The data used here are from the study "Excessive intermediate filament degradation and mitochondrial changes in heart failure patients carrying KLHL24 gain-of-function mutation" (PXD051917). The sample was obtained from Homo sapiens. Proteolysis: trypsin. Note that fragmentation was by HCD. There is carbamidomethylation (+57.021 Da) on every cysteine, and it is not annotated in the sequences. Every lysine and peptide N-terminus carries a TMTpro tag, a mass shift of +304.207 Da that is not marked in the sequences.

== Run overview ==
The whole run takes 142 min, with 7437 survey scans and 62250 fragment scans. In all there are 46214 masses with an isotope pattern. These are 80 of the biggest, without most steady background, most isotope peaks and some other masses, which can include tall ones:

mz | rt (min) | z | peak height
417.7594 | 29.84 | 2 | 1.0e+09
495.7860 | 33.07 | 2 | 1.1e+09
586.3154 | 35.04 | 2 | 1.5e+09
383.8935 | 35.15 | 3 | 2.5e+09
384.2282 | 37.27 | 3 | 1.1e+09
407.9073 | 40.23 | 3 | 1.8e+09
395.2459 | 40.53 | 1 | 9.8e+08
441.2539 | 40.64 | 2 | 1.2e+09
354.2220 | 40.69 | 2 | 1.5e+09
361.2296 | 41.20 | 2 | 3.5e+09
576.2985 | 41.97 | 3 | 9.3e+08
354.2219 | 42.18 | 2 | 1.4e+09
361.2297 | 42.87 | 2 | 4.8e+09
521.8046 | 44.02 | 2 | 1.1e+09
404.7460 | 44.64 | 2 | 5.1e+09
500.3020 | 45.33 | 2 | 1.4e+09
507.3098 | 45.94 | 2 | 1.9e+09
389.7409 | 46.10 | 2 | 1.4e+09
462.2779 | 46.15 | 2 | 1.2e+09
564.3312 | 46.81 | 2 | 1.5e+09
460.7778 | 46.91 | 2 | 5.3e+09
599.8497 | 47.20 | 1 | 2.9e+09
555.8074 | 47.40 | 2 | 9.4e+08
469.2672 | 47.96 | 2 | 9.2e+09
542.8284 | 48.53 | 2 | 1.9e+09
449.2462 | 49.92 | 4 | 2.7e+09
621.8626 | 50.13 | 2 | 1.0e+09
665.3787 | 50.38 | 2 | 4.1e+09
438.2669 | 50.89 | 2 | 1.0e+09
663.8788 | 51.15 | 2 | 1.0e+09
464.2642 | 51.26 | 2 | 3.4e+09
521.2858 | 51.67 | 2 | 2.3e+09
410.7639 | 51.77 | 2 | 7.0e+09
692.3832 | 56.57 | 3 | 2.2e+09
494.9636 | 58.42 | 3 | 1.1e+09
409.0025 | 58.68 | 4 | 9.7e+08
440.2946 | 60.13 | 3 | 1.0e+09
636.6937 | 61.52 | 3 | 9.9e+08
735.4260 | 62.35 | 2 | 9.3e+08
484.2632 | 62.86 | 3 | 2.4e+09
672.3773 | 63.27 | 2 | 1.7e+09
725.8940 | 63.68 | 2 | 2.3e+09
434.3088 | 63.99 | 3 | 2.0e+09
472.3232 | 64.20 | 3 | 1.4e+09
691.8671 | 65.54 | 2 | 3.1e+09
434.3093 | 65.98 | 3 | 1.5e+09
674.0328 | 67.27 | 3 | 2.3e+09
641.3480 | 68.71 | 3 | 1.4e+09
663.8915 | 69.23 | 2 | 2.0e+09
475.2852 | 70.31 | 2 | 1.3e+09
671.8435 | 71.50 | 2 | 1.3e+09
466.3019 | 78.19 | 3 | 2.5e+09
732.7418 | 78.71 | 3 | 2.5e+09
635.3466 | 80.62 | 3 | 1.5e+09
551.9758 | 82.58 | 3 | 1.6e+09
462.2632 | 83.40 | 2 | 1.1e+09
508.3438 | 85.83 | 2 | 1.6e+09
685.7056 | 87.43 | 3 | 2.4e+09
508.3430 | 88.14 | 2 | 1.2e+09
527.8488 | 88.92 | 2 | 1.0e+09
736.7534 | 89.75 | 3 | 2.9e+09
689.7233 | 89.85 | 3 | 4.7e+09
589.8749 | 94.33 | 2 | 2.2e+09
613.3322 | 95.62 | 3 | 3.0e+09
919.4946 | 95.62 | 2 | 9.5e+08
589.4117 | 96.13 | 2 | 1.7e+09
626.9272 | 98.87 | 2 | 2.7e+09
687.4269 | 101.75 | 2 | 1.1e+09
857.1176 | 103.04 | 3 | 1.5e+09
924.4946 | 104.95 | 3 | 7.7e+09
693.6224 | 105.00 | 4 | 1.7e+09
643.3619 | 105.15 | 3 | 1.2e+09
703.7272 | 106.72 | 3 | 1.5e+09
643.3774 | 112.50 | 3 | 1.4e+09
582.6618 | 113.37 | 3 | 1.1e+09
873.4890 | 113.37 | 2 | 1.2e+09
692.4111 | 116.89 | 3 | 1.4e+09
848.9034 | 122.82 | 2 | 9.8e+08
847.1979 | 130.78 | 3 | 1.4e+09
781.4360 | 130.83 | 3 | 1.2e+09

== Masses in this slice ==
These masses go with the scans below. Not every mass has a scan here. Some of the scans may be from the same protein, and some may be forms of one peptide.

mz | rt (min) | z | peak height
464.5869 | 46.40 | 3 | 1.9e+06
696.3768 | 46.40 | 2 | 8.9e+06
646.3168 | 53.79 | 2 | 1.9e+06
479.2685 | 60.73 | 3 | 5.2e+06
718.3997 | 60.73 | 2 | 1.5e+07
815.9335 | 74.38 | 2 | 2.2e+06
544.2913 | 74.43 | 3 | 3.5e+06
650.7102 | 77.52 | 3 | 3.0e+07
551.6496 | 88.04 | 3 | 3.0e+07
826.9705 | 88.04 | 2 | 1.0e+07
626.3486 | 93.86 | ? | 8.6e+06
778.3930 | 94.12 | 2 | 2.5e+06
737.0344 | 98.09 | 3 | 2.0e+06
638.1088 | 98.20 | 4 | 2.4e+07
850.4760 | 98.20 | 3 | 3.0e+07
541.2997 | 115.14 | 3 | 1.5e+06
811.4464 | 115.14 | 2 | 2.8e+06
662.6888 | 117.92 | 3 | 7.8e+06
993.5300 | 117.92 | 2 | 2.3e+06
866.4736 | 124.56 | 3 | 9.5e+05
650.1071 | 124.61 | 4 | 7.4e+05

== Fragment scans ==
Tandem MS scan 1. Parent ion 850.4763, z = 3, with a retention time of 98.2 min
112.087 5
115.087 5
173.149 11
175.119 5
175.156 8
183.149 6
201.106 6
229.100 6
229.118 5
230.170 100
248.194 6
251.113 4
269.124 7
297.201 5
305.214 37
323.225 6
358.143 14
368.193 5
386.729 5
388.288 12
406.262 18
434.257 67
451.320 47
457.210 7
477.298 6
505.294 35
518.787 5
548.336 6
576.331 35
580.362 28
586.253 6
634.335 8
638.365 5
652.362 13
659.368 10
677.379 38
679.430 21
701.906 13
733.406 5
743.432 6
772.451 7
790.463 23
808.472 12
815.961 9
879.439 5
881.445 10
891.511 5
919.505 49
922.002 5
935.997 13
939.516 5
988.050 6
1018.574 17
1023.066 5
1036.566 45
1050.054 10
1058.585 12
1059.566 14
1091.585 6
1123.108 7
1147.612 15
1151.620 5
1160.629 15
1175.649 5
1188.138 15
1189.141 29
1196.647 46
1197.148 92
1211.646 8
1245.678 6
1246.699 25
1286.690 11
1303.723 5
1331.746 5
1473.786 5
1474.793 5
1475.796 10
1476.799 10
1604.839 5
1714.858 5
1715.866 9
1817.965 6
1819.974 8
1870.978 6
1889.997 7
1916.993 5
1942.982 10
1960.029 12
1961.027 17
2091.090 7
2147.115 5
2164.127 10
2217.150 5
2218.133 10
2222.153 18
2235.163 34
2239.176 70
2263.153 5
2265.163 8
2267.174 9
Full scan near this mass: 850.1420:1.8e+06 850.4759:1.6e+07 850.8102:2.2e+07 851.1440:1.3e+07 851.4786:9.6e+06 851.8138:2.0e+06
Matches:
#1 EAATLEVERPLPMEVEK (confidence 0.99)
From: Hepatoma-derived growth factor (HDGF, P51858)
Peak labels:
* 451.320 = y1
* 580.362 = y2
* 679.430 = y3
* 808.472 = y4
* 939.516 = y5
* 1036.566 = y6
* 518.787 = y6 2+
* 1246.699 = y8
* 701.906 = y9 2+
* 815.961 = y11 2+
* 1023.066 = y15 2+
* 1058.585 = y16 2+
* 434.257 = b1
* 505.294 = b2
* 576.331 = b3
* 677.379 = b4
* 790.463 = b5
* 919.505 = b6
* 1018.574 = b7
* 1147.612 = b8
* 1303.723 = b9
* 652.362 = b9 2+
* 1870.978 = b14
* 935.997 = b14 2+
* 1050.054 = b16 2+
* 659.368 = b4-H2O
* 772.451 = b5-H2O
* 1286.690 = b9-NH3
* 406.262 = a1
* 477.298 = a2
* 548.336 = a3
* 891.511 = a6
* 201.106 = int(PM-CO)
* 229.100 = int(PM)
* 229.118 = int(EV)
* 358.143 = int(PME)
* 457.210 = int(PMEV)
* 586.253 = int(PMEVE)
* 112.087 = imm(R-NH3)
* 305.214 = tag ion

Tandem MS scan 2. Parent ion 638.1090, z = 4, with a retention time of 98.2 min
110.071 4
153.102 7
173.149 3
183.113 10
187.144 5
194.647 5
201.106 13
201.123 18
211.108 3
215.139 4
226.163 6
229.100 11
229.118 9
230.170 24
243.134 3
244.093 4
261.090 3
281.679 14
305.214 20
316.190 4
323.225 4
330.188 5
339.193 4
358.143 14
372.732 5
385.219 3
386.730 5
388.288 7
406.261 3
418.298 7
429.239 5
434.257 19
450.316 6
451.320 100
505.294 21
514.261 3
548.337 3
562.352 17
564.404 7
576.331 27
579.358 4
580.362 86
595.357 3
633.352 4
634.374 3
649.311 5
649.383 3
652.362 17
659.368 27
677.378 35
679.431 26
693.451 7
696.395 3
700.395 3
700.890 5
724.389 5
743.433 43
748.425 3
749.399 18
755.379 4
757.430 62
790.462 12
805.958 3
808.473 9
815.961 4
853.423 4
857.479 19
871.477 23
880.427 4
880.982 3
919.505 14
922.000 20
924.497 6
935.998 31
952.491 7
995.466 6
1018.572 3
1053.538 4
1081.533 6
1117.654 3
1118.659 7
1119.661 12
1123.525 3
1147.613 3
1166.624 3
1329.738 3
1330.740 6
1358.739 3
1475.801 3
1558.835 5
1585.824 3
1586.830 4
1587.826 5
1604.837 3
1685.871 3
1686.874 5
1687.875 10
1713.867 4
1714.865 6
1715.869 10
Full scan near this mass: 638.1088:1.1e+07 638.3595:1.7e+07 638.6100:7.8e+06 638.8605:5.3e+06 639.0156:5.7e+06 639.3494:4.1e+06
Same neutral mass as scan 1, at another charge and at about the same time. Shared peaks include that scan's b8, b9 2+, b14 2+, y1, y2, y3, y4 and y11 2+.
Matches:
#1 EAATLEVERPLPMEVEK (confidence 0.99)
From: Hepatoma-derived growth factor (HDGF, P51858)
Peak labels:
* 451.320 = y1
* 226.163 = y1 2+
* 580.362 = y2
* 679.431 = y3
* 808.473 = y4
* 815.961 = y11 2+
* 434.257 = b1
* 505.294 = b2
* 576.331 = b3
* 677.378 = b4
* 790.462 = b5
* 919.505 = b6
* 1018.572 = b7
* 1147.613 = b8
* 652.362 = b9 2+
* 700.890 = b10 2+
* 757.430 = b11 2+
* 805.958 = b12 2+
* 871.477 = b13 2+
* 935.998 = b14 2+
* 562.352 = y2-H2O
* 281.679 = y2-H2O 2+
* 659.368 = b4-H2O
* 748.425 = b11-H2O 2+
* 406.261 = a1
* 548.337 = a3
* 649.383 = a4
* 187.144 = int(TL-CO)
* 201.106 = int(PM-CO)
* 201.123 = int(EV-CO)
* 211.108 = int(EV-H2O)
* 215.139 = int(TL)
* 229.100 = int(PM)
* 229.118 = int(EV)
* 243.134 = int(LE)
* 261.090 = int(ME)
* 358.143 = int(PME)
* 385.219 = int(VER)
* 514.261 = int(EVER)
* 305.214 = tag ion
Apparently also in the isolation window: ITDDMDQVELK (3+), giving y2 564.404, b3 634.374, y3 693.451, b4 749.399, b6 995.466, b7 1123.525

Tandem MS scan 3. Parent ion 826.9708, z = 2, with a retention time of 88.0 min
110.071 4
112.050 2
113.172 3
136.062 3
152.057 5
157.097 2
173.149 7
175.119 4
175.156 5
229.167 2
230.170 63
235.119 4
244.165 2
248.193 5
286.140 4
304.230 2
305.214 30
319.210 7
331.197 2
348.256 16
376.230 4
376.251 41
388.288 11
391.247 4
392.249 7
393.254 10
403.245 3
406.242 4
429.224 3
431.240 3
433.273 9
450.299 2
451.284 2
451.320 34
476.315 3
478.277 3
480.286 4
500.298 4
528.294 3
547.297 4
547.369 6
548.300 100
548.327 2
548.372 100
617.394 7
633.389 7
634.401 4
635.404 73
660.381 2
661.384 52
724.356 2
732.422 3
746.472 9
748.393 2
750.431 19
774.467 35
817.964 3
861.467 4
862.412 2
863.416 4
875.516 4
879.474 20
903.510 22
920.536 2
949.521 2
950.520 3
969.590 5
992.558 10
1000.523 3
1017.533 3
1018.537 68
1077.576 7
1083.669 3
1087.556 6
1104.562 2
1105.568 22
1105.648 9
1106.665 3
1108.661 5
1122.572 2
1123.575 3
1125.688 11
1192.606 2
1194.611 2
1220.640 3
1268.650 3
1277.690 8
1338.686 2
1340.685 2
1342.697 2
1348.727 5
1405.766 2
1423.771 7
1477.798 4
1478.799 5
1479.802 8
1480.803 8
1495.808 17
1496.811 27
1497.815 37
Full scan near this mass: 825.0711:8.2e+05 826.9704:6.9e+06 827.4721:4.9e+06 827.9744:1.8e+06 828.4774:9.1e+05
Matches:
#1 AGDLLEDSPK (confidence 0.99)
From: Hepatoma-derived growth factor (HDGF, P51858)
Peak labels:
* 451.320 = y1
* 548.372 = y2
* 635.404 = y3
* 750.431 = y4
* 879.474 = y5
* 992.558 = y6
* 1105.648 = y7
* 1277.690 = y9
* 376.251 = b1
* 433.273 = b2
* 548.300 = b3
* 661.384 = b4
* 774.467 = b5
* 903.510 = b6
* 1018.537 = b7
* 1105.568 = b8
* 617.394 = y3-H2O
* 732.422 = y4-H2O
* 861.467 = y5-H2O
* 1000.523 = b7-H2O
* 1087.556 = b8-H2O
* 348.256 = a1
* 633.389 = a4
* 746.472 = a5
* 875.516 = a6
* 1077.576 = a8
* 817.964 = precursor-H2O 2+
* 286.140 = int(GDL)
* 305.214 = tag ion

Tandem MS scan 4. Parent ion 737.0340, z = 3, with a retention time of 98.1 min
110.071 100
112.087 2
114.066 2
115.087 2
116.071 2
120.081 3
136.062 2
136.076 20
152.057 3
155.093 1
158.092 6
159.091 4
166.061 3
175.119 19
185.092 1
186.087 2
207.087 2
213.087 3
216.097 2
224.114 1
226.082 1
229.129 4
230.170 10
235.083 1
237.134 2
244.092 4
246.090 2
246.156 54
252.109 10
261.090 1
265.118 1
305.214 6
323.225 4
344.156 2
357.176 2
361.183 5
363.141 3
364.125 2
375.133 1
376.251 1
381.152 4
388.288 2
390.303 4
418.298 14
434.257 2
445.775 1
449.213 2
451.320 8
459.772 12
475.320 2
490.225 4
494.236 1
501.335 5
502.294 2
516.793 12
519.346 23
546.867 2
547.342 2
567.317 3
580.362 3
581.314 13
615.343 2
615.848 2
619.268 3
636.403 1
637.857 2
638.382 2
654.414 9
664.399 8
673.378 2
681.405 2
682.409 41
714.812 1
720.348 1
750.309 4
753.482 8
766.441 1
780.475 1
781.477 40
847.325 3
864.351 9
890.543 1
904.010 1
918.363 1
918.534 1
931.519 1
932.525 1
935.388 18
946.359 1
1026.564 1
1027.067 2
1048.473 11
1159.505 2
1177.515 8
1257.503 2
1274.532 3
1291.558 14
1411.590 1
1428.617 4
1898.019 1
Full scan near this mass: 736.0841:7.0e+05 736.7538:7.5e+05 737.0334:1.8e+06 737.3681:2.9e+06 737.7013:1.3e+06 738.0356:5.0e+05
Matches:
#1 LTYVHNELANMEEDAR (confidence 0.99)
From: Dipeptidyl peptidase 8 (DPP8, Q6V1X1)
Peak labels:
* 175.119 = y1
* 246.156 = y2
* 361.183 = y3
* 490.225 = y4
* 619.268 = y5
* 750.309 = y6
* 864.351 = y7
* 935.388 = y8
* 1048.473 = y9
* 1177.515 = y10
* 1291.558 = y11
* 1428.617 = y12
* 714.812 = y12 2+
* 418.298 = b1
* 519.346 = b2
* 682.409 = b3
* 781.477 = b4
* 918.534 = b5
* 459.772 = b5 2+
* 516.793 = b6 2+
* 581.314 = b7 2+
* 637.857 = b8 2+
* 673.378 = b9 2+
* 158.092 = y1-NH3
* 229.129 = y2-NH3
* 344.156 = y3-NH3
* 847.325 = y7-NH3
* 918.363 = y8-NH3
* 1159.505 = y10-H2O
* 1274.532 = y11-NH3
* 1411.590 = y12-NH3
* 501.335 = b2-H2O
* 664.399 = b3-H2O
* 390.303 = a1
* 654.414 = a3
* 753.482 = a4
* 890.543 = a5
* 186.087 = int(AN)
* 216.097 = int(NE-CO)
* 224.114 = int(HN-CO)
* 226.082 = int(NE-H2O)
* 237.134 = int(VH)
* 244.092 = int(NE)
* 246.090 = int(NM)
* 252.109 = int(HN)
* 261.090 = int(ME)
* 265.118 = int(TY)
* 357.176 = int(NEL)
* 363.141 = int(HNE-H2O)
* 375.133 = int(NME)
* 381.152 = int(HNE)
* 494.236 = int(HNEL)
* 110.071 = imm(H)
* 112.087 = imm(R-NH3)
* 136.076 = imm(Y)
* 305.214 = tag ion

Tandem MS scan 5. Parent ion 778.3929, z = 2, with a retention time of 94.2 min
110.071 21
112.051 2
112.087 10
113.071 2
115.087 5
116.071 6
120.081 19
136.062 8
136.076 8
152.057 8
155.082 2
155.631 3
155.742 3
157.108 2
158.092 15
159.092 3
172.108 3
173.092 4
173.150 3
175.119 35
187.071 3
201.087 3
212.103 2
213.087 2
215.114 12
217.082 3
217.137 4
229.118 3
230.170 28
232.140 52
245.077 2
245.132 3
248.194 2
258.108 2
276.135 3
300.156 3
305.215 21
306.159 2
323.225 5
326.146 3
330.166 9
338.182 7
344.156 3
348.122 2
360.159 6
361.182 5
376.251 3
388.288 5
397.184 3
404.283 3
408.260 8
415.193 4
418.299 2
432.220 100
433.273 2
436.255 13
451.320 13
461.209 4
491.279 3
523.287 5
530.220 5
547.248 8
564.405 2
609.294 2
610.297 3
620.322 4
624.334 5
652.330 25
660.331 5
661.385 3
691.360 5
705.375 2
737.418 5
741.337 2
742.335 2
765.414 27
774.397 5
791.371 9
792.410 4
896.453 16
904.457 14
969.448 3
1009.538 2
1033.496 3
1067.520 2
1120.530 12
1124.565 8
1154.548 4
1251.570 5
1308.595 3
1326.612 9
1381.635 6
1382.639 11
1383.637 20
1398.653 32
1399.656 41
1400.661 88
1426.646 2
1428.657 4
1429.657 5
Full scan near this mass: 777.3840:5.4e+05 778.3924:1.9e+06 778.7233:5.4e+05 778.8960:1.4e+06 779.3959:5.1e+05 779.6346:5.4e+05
Matches:
#1 MSEIMIDAEGR (confidence 0.99)
From: Dipeptidyl peptidase 8 (DPP8, Q6V1X1)
Peak labels:
* 175.119 = y1
* 232.140 = y2
* 361.182 = y3
* 432.220 = y4
* 547.248 = y5
* 660.331 = y6
* 791.371 = y7
* 904.457 = y8
* 1033.496 = y9
* 1120.530 = y10
* 436.255 = b1
* 523.287 = b2
* 652.330 = b3
* 765.414 = b4
* 896.453 = b5
* 1009.538 = b6
* 1124.565 = b7
* 157.108 = y1-H2O
* 158.092 = y1-NH3
* 215.114 = y2-NH3
* 344.156 = y3-NH3
* 415.193 = y4-NH3
* 530.220 = y5-NH3
* 408.260 = a1
* 624.334 = a3
* 737.418 = a4
* 173.092 = int(AE-CO)
* 187.071 = int(DA)
* 201.087 = int(AE)
* 217.082 = int(SE)
* 217.137 = int(IM-CO)
* 229.118 = int(ID)
* 245.132 = int(IM)
* 258.108 = int(AEG)
* 300.156 = int(IDA)
* 330.166 = int(SEI)
* 360.159 = int(MID)
* 461.209 = int(SEIM)
* 112.087 = imm(R-NH3)
* 305.215 = tag ion
Apparently also in the isolation window: GEEATFQISGLQTNTDYR (3+), giving y2 338.182, b2 491.279, b3 620.322, b4 691.360, b5 792.410, y10 1154.548

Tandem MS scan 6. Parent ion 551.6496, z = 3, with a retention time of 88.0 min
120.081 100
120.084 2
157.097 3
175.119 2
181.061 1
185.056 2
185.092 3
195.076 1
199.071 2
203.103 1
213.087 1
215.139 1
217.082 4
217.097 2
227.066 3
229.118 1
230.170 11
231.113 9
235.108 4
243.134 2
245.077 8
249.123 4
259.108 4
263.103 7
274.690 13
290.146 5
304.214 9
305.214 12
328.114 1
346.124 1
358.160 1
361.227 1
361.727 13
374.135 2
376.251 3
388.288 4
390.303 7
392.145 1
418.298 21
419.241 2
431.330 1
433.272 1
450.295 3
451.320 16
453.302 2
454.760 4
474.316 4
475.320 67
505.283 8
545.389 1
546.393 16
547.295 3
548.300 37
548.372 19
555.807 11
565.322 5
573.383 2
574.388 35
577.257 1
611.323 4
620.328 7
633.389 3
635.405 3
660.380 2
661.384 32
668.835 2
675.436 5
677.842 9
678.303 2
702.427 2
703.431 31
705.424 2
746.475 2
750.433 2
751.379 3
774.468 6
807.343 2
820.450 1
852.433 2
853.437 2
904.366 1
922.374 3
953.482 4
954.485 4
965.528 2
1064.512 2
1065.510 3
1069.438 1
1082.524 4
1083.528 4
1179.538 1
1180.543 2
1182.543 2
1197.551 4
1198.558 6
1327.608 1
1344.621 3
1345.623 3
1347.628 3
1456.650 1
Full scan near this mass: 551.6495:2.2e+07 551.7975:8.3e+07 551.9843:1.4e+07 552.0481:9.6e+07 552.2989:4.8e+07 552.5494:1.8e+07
Same neutral mass as scan 3, at another charge and at about the same time. The peaks in common include that scan's b2, b3, b4, b5, y1, y2, y3 and y4.
Matches:
#1 AGDLLEDSPK (confidence 0.99)
From: Hepatoma-derived growth factor (HDGF, P51858)
Peak labels:
* 451.320 = y1
* 548.372 = y2
* 274.690 = y2 2+
* 635.405 = y3
* 750.433 = y4
* 376.251 = b1
* 433.272 = b2
* 548.300 = b3
* 661.384 = b4
* 774.468 = b5
* 633.389 = a4
* 746.475 = a5
* 305.214 = tag ion

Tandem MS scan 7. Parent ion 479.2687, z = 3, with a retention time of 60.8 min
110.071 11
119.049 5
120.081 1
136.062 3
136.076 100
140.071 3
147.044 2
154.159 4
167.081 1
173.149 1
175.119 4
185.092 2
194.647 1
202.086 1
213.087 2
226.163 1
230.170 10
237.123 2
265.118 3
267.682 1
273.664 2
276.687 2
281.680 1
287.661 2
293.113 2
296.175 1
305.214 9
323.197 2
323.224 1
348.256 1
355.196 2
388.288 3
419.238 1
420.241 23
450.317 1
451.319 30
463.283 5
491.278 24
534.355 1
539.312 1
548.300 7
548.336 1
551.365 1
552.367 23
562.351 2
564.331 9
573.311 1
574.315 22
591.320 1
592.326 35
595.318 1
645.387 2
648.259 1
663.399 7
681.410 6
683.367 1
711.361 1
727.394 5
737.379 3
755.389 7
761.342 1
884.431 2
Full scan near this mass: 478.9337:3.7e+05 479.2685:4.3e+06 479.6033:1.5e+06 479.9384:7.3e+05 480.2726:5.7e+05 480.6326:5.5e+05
Matches:
#1 FSESETK (confidence 0.85)
From: Serpin B5 (SERPINB5, P36952)
Peak labels:
* 451.319 = y1
* 226.163 = y1 2+
* 552.367 = y2
* 276.687 = y2 2+
* 681.410 = y3
* 539.312 = b2
* 755.389 = b4
* 884.431 = b5
* 534.355 = y2-H2O
* 267.682 = y2-H2O 2+
* 663.399 = y3-H2O
* 737.379 = b4-H2O
* 727.394 = a4
* 120.081 = imm(F)
* 305.214 = tag ion

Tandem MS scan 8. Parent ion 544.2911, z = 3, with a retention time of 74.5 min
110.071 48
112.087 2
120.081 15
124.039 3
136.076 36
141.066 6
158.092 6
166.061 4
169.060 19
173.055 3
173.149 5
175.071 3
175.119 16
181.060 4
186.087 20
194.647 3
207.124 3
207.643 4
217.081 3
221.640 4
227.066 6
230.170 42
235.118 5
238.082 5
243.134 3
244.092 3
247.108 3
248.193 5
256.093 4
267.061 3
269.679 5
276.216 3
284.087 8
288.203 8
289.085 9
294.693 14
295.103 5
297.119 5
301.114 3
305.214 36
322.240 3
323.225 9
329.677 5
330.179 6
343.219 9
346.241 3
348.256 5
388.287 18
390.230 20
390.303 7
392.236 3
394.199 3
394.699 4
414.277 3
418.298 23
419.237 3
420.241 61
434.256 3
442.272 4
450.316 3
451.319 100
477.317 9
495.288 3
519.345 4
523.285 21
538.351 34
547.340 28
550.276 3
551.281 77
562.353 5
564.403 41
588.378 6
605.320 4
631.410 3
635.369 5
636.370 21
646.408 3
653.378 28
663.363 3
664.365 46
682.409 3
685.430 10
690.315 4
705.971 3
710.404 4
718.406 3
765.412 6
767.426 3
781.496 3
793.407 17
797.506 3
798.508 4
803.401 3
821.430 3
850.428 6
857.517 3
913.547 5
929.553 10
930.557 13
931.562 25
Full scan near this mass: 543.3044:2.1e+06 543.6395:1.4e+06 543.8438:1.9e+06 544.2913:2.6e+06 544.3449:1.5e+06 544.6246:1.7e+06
Matches:
#1 DMLEGQDSK (confidence 0.99)
From: WD repeat-containing protein 37 (WDR37, Q9Y2I8)
Peak labels:
* 451.319 = y1
* 538.351 = y2
* 269.679 = y2 2+
* 653.378 = y3
* 420.241 = b1
* 551.281 = b2
* 664.365 = b3
* 793.407 = b4
* 850.428 = b5
* 635.369 = y3-H2O
* 821.430 = y5-NH3
* 523.285 = a2
* 636.370 = a3
* 765.412 = a4
* 301.114 = int(GQD)
* 305.214 = tag ion

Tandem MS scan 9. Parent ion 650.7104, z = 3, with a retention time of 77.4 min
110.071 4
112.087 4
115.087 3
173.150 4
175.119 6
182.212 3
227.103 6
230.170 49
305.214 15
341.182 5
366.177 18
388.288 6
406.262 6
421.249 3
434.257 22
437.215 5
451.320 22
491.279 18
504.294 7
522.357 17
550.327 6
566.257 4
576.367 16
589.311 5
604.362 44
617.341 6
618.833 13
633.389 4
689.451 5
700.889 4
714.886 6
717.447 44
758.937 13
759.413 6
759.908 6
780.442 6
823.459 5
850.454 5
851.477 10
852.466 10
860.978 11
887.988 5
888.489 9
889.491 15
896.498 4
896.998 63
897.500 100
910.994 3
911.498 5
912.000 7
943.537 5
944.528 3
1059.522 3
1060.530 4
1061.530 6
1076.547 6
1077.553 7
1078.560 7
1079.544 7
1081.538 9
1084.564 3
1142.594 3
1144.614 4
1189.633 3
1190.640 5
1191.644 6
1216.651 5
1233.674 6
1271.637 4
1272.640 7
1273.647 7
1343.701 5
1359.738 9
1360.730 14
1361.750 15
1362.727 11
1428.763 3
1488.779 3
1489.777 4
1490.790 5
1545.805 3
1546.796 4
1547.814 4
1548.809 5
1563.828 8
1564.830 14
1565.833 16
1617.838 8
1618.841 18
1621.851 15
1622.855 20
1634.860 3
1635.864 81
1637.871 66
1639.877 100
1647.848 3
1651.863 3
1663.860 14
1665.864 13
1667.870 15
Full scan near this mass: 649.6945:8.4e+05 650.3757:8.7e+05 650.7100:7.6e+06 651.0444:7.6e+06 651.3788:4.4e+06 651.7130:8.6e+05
Matches:
#1 EGILPERAEEAK (confidence 0.99)
From: Alpha-endosulfine (ENSA, O43768)
Peak labels:
* 451.320 = y1
* 522.357 = y2
* 780.442 = y4
* 851.477 = y5
* 504.294 = y6 2+
* 1233.674 = y8
* 617.341 = y8 2+
* 758.937 = y11 2+
* 434.257 = b1
* 491.279 = b2
* 604.362 = b3
* 717.447 = b4
* 943.537 = b6
* 550.327 = b7 2+
* 1428.763 = b10
* 714.886 = b10 2+
* 633.389 = y3-H2O
* 1216.651 = y8-NH3
* 406.262 = a1
* 576.367 = a3
* 689.451 = a4
* 112.087 = imm(R-NH3)
* 305.214 = tag ion

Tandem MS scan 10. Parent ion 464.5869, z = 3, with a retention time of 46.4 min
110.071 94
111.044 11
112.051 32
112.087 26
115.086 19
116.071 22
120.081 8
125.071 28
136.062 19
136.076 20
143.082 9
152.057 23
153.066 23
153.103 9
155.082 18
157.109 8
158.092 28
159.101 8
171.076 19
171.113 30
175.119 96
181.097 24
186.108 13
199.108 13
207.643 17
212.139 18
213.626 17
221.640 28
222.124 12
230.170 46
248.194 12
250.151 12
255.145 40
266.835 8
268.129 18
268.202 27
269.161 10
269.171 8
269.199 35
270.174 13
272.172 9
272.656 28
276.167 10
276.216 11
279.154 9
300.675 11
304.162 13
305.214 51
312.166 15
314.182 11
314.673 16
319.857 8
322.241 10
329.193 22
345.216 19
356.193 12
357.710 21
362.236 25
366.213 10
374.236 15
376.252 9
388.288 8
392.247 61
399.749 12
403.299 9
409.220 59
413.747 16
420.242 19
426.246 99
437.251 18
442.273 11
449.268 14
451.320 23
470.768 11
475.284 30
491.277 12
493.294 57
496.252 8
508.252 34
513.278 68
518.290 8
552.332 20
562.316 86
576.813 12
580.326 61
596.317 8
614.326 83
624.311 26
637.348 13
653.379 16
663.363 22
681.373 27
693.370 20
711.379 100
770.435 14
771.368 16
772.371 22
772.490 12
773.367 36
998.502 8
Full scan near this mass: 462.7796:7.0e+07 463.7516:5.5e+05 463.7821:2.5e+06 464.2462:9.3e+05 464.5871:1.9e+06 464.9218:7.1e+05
Matches:
#1 STSTPTSPGPR (confidence 0.99)
From: Ataxin-2-like protein (ATXN2L, Q8WWM7)
Peak labels:
* 175.119 = y1
* 272.172 = y2
* 329.193 = y3
* 426.246 = y4
* 213.626 = y4 2+
* 513.278 = y5
* 614.326 = y6
* 711.379 = y7
* 356.193 = y7 2+
* 392.247 = b1
* 493.294 = b2
* 580.326 = b3
* 681.373 = b4
* 157.109 = y1-H2O
* 158.092 = y1-NH3
* 255.145 = y2-NH3
* 312.166 = y3-NH3
* 409.220 = y4-NH3
* 496.252 = y5-NH3
* 596.317 = y6-H2O
* 693.370 = y7-H2O
* 475.284 = b2-H2O
* 562.316 = b3-H2O
* 663.363 = b4-H2O
* 552.332 = a3
* 653.379 = a4
* 155.082 = int(PG)
* 171.113 = int(TP-CO)
* 181.097 = int(TP-H2O)
* 199.108 = int(TP)
* 112.087 = imm(R-NH3)
* 305.214 = tag ion

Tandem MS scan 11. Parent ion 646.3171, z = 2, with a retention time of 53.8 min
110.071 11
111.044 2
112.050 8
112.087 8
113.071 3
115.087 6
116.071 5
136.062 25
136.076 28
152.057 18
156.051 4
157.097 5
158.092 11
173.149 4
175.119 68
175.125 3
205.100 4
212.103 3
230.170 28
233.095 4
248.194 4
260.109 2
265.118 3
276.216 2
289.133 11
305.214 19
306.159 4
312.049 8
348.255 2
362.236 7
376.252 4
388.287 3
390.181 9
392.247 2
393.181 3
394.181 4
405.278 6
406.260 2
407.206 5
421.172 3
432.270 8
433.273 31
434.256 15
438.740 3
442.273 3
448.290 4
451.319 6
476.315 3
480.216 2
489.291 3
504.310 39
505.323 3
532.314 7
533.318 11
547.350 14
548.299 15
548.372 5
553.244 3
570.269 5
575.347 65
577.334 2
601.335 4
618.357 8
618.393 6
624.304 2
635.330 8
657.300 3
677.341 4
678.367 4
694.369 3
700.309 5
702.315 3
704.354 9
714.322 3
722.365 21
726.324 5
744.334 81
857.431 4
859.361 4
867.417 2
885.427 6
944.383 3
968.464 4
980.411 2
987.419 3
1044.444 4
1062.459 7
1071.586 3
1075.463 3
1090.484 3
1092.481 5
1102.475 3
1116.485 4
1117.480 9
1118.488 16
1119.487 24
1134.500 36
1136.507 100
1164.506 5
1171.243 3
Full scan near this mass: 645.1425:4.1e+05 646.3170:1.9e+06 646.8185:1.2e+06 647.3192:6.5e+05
Matches:
#1 GADSSYTMR (confidence 0.99)
From: Pleckstrin homology domain-containing family A member 6 (PLEKHA6, Q9Y2H5)
Peak labels:
* 175.119 = y1
* 306.159 = y2
* 407.206 = y3
* 570.269 = y4
* 657.300 = y5
* 744.334 = y6
* 859.361 = y7
* 362.236 = b1
* 433.273 = b2
* 548.299 = b3
* 635.330 = b4
* 722.365 = b5
* 885.427 = b6
* 158.092 = y1-NH3
* 289.133 = y2-NH3
* 390.181 = y3-NH3
* 553.244 = y4-NH3
* 726.324 = y6-H2O
* 704.354 = b5-H2O
* 867.417 = b6-H2O
* 968.464 = b7-H2O
* 405.278 = a2
* 694.369 = a5
* 857.431 = a6
* 112.087 = imm(R-NH3)
* 136.076 = imm(Y)
* 305.214 = tag ion

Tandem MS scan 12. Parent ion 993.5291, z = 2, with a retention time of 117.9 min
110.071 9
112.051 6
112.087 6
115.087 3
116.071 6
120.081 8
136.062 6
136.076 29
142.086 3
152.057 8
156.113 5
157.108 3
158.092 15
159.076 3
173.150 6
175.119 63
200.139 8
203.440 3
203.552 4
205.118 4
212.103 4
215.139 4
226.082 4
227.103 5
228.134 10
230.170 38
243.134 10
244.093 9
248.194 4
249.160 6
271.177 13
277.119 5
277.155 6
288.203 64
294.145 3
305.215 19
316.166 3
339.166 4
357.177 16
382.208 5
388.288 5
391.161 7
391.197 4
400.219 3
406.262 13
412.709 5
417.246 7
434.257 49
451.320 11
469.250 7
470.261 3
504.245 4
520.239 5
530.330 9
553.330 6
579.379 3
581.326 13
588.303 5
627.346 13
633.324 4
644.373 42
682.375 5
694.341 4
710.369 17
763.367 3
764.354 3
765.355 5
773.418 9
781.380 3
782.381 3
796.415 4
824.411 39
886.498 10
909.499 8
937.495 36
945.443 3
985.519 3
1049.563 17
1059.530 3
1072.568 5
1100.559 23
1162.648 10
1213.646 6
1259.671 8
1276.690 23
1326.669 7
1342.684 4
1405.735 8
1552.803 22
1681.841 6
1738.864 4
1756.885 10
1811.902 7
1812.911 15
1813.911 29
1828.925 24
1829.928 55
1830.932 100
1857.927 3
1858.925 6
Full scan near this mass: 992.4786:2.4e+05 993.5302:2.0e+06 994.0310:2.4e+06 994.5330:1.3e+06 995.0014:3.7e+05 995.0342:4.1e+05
Matches:
#1 EFENLYIENLELR (confidence 0.99)
From: WD repeat-containing protein 37 (WDR37, Q9Y2I8)
Peak labels:
* 175.119 = y1
* 288.203 = y2
* 417.246 = y3
* 530.330 = y4
* 644.373 = y5
* 773.418 = y6
* 886.498 = y7
* 1049.563 = y8
* 1162.648 = y9
* 1276.690 = y10
* 1405.735 = y11
* 1552.803 = y12
* 434.257 = b1
* 581.326 = b2
* 710.369 = b3
* 824.411 = b4
* 937.495 = b5
* 1100.559 = b6
* 1213.646 = b7
* 1342.684 = b8
* 157.108 = y1-H2O
* 158.092 = y1-NH3
* 271.177 = y2-NH3
* 400.219 = y3-NH3
* 627.346 = y5-NH3
* 1259.671 = y10-NH3
* 1681.841 = b11-NH3
* 406.262 = a1
* 553.330 = a2
* 682.375 = a3
* 796.415 = a4
* 909.499 = a5
* 1072.568 = a6
* 200.139 = int(NL-CO)
* 215.139 = int(IE-CO)
* 226.082 = int(EN-H2O)
* 228.134 = int(NL)
* 243.134 = int(IE)
* 244.093 = int(EN)
* 249.160 = int(LY-CO)
* 277.119 = int(FE)
* 277.155 = int(LY)
* 339.166 = int(ENL-H2O)
* 357.177 = int(ENL)
* 391.161 = int(FEN)
* 391.197 = int(NLY)
* 470.261 = int(IENL)
* 504.245 = int(FENL)
* 520.239 = int(ENLY)
* 112.087 = imm(R-NH3)
* 120.081 = imm(F)
* 136.076 = imm(Y)
* 305.215 = tag ion

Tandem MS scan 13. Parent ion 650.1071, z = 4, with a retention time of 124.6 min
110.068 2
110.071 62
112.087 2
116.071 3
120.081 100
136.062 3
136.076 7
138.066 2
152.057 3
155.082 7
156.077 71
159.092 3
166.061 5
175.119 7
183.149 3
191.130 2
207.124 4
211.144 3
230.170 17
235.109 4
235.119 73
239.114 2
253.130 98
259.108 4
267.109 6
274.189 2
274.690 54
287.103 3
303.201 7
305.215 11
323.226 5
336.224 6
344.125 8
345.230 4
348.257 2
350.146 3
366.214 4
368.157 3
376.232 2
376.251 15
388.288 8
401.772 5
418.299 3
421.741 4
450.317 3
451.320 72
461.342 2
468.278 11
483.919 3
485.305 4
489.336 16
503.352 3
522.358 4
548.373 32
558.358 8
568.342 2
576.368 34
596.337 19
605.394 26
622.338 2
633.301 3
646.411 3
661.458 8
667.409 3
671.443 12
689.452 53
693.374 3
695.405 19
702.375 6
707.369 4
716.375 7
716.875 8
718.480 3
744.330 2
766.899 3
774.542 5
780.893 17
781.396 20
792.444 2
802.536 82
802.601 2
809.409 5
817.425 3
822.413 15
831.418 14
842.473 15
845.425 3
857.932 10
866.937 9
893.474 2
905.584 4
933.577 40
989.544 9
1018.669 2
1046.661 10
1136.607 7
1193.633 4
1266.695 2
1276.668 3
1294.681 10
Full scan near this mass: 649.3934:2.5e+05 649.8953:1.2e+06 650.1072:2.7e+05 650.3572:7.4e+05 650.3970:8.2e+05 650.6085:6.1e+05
Matches:
#1 YQVFFFGTHETAFLGPK (confidence 0.99)
From: Hepatoma-derived growth factor (HDGF, P51858)
Peak labels:
* 451.320 = y1
* 548.373 = y2
* 274.690 = y2 2+
* 605.394 = y3
* 303.201 = y3 2+
* 718.480 = y4
* 468.278 = b1
* 596.337 = b2
* 695.405 = b3
* 842.473 = b4
* 989.544 = b5
* 1136.607 = b6
* 1193.633 = b7
* 1294.681 = b8
* 716.375 = b9 2+
* 780.893 = b10 2+
* 831.418 = b11 2+
* 866.937 = b12 2+
* 1276.668 = b8-H2O
* 707.369 = b9-H2O 2+
* 822.413 = b11-H2O 2+
* 857.932 = b12-H2O 2+
* 568.342 = a2
* 667.409 = a3
* 155.082 = int(GP)
* 239.114 = int(TH)
* 267.109 = int(HE)
* 350.146 = int(THE-H2O)
* 368.157 = int(THE)
* 110.071 = imm(H)
* 120.081 = imm(F)
* 136.076 = imm(Y)
* 305.215 = tag ion
* 716.875 = b9 2+ iso1
* 781.396 = b10 2+ iso1

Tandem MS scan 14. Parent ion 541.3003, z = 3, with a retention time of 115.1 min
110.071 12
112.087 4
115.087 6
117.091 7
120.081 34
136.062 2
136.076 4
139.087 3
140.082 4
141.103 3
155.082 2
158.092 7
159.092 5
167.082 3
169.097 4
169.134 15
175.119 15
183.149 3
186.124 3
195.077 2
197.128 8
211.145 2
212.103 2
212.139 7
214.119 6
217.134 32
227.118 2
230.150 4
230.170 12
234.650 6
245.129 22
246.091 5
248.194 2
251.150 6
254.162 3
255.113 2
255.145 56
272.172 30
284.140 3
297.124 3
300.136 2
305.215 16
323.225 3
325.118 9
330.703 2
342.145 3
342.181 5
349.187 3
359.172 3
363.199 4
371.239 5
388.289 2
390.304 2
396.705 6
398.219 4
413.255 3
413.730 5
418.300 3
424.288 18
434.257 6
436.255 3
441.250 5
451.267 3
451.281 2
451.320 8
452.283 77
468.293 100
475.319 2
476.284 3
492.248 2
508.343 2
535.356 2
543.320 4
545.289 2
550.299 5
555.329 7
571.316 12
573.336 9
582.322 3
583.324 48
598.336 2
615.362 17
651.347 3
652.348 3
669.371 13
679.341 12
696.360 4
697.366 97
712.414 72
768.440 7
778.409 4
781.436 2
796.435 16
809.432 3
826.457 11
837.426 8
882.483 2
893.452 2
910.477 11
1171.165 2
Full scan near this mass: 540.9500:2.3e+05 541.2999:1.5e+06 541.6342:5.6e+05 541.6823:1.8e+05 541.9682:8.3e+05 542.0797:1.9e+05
Matches:
#1 FMNVNPFPVPR (confidence 0.99)
From: Evolutionarily conserved signaling intermediate in Toll pathway, mitochondrial (ECSIT, Q9BQ95)
Peak labels:
* 175.119 = y1
* 272.172 = y2
* 371.239 = y3
* 186.124 = y3 2+
* 468.293 = y4
* 234.650 = y4 2+
* 615.362 = y5
* 712.414 = y6
* 826.457 = y7
* 413.730 = y7 2+
* 452.283 = b1
* 583.324 = b2
* 697.366 = b3
* 796.435 = b4
* 910.477 = b5
* 158.092 = y1-NH3
* 254.162 = y2-H2O
* 255.145 = y2-NH3
* 451.267 = y4-NH3
* 598.336 = y5-NH3
* 809.432 = y7-NH3
* 893.452 = b5-NH3
* 424.288 = a1
* 555.329 = a2
* 669.371 = a3
* 768.440 = a4
* 882.483 = a5
* 169.134 = int(PV-CO)
* 197.128 = int(PV)
* 212.103 = int(NP)
* 214.119 = int(NV)
* 217.134 = int(PF-CO)
* 245.129 = int(PF)
* 246.091 = int(MN)
* 342.181 = int(PFP)
* 359.172 = int(NPF)
* 441.250 = int(PFPV)
* 112.087 = imm(R-NH3)
* 120.081 = imm(F)
* 305.215 = tag ion

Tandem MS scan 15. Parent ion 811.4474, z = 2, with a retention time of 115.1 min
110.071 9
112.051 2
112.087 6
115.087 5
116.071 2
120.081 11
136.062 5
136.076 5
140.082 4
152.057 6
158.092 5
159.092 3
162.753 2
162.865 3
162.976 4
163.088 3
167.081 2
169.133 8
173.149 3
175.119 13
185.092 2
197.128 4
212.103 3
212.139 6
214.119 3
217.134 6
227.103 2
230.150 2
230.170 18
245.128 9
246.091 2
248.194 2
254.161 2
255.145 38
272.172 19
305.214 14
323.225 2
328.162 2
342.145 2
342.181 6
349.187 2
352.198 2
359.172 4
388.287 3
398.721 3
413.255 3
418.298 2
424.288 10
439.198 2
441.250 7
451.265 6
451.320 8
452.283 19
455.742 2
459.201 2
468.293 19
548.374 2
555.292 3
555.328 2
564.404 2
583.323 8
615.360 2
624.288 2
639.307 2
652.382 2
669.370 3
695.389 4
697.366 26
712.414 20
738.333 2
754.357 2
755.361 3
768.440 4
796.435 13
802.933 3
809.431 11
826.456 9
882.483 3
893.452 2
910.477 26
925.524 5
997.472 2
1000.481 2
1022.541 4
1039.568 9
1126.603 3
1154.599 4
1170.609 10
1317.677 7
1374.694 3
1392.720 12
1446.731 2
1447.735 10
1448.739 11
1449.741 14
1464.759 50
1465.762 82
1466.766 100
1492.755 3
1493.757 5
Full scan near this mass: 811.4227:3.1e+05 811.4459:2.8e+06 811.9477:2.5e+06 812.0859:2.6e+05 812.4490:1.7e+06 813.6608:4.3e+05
Same neutral mass as scan 14, in a different charge state and at about the same time. Recurring here: scan 14's b4, b5, y1, y2, y4, y5, y6 and y7.
Matches:
#1 FMNVNPFPVPR (confidence 0.99)
From: Evolutionarily conserved signaling intermediate in Toll pathway, mitochondrial (ECSIT, Q9BQ95)
Peak labels:
* 175.119 = y1
* 272.172 = y2
* 468.293 = y4
* 615.360 = y5
* 712.414 = y6
* 826.456 = y7
* 925.524 = y8
* 1039.568 = y9
* 1170.609 = y10
* 452.283 = b1
* 583.323 = b2
* 697.366 = b3
* 796.435 = b4
* 910.477 = b5
* 1154.599 = b7
* 158.092 = y1-NH3
* 254.161 = y2-H2O
* 255.145 = y2-NH3
* 451.265 = y4-NH3
* 695.389 = y6-NH3
* 809.431 = y7-NH3
* 1022.541 = y9-NH3
* 893.452 = b5-NH3
* 424.288 = a1
* 555.328 = a2
* 669.370 = a3
* 768.440 = a4
* 882.483 = a5
* 1126.603 = a7
* 802.933 = precursor-NH3 2+
* 328.162 = int(NVN)
* 342.181 = int(PFP)
* 359.172 = int(NPF)
* 441.250 = int(PFPV)
* 459.201 = int(MNVN)
* 112.087 = imm(R-NH3)
* 120.081 = imm(F)
* 305.214 = tag ion

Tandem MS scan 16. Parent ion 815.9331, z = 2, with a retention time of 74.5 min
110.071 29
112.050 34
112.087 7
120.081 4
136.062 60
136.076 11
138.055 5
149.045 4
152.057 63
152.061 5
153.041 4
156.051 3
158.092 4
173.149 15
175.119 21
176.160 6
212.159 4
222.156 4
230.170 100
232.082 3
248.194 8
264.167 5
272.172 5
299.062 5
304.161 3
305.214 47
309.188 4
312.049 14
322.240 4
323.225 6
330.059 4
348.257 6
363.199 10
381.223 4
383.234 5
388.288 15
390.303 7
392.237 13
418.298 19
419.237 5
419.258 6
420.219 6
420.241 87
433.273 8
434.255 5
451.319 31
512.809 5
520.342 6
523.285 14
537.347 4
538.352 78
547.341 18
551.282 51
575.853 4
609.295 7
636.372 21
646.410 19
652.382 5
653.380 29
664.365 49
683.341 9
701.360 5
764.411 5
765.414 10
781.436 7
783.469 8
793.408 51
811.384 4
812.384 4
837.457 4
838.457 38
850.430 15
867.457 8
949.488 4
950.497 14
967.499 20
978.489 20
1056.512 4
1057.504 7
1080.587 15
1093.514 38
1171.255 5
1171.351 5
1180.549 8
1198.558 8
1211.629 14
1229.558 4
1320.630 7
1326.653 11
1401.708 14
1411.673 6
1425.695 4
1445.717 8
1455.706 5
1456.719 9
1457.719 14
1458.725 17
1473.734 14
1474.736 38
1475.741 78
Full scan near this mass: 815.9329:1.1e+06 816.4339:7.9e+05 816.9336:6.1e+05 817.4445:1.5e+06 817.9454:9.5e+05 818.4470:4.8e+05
The same neutral mass as scan 8, in a different charge state and at about the same time. Shared peaks include that scan's b1, b2, b3, b4, b5, y1, y2 and y3.
Matches:
#1 DMLEGQDSK (confidence 0.99)
From: WD repeat-containing protein 37 (WDR37, Q9Y2I8)
Peak labels:
* 451.319 = y1
* 538.352 = y2
* 653.380 = y3
* 781.436 = y4
* 838.457 = y5
* 967.499 = y6
* 1080.587 = y7
* 1211.629 = y8
* 420.241 = b1
* 551.282 = b2
* 664.365 = b3
* 793.408 = b4
* 850.430 = b5
* 978.489 = b6
* 1093.514 = b7
* 1180.549 = b8
* 520.342 = y2-H2O
* 764.411 = y4-NH3
* 949.488 = y6-H2O
* 523.285 = a2
* 636.372 = a3
* 765.414 = a4
* 950.497 = a6
* 305.214 = tag ion

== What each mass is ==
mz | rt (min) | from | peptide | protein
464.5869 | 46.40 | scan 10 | STSTPTSPGPR | ATXN2L
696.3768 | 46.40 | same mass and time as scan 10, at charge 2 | STSTPTSPGPR | ATXN2L
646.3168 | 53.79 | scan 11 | GADSSYTMR | PLEKHA6
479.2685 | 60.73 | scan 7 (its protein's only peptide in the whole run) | FSESETK | SERPINB5 (rests on one peptide)
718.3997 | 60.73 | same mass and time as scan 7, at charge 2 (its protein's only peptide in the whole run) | FSESETK | SERPINB5 (rests on one peptide)
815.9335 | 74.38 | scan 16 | DMLEGQDSK | WDR37
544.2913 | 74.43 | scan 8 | DMLEGQDSK | WDR37
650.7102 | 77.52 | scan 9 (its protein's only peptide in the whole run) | EGILPERAEEAK | ENSA (rests on one peptide)
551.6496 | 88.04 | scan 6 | AGDLLEDSPK | HDGF
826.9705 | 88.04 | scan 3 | AGDLLEDSPK | HDGF
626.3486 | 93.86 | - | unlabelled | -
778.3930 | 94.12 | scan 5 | MSEIMIDAEGR | DPP8
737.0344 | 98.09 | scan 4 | LTYVHNELANMEEDAR | DPP8
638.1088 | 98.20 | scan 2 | EAATLEVERPLPMEVEK | HDGF
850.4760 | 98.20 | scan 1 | EAATLEVERPLPMEVEK | HDGF
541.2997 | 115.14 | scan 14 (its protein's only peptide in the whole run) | FMNVNPFPVPR | ECSIT (rests on one peptide)
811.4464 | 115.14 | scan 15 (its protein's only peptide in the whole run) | FMNVNPFPVPR | ECSIT (rests on one peptide)
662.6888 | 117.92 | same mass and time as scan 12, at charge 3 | EFENLYIENLELR | WDR37
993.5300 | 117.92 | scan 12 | EFENLYIENLELR | WDR37
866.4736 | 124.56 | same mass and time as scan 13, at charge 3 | YQVFFFGTHETAFLGPK | HDGF
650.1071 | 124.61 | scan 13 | YQVFFFGTHETAFLGPK | HDGF

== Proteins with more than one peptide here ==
- Scans 1, 2, 3, 6 and 13: 3 peptides of Hepatoma-derived growth factor (HDGF, P51858). These scans cover residues 45-61, 158-167 and 181-197 of its 240 residues.
- Scans 4 and 5: 2 peptides of Dipeptidyl peptidase 8 (DPP8, Q6V1X1). These scans cover residues 249-264 and 345-355 of its 898 residues.
- Scans 8, 12 and 16: 2 peptides of WD repeat-containing protein 37 (WDR37, Q9Y2I8). These scans cover residues 41-49 and 68-80 of its 494 residues.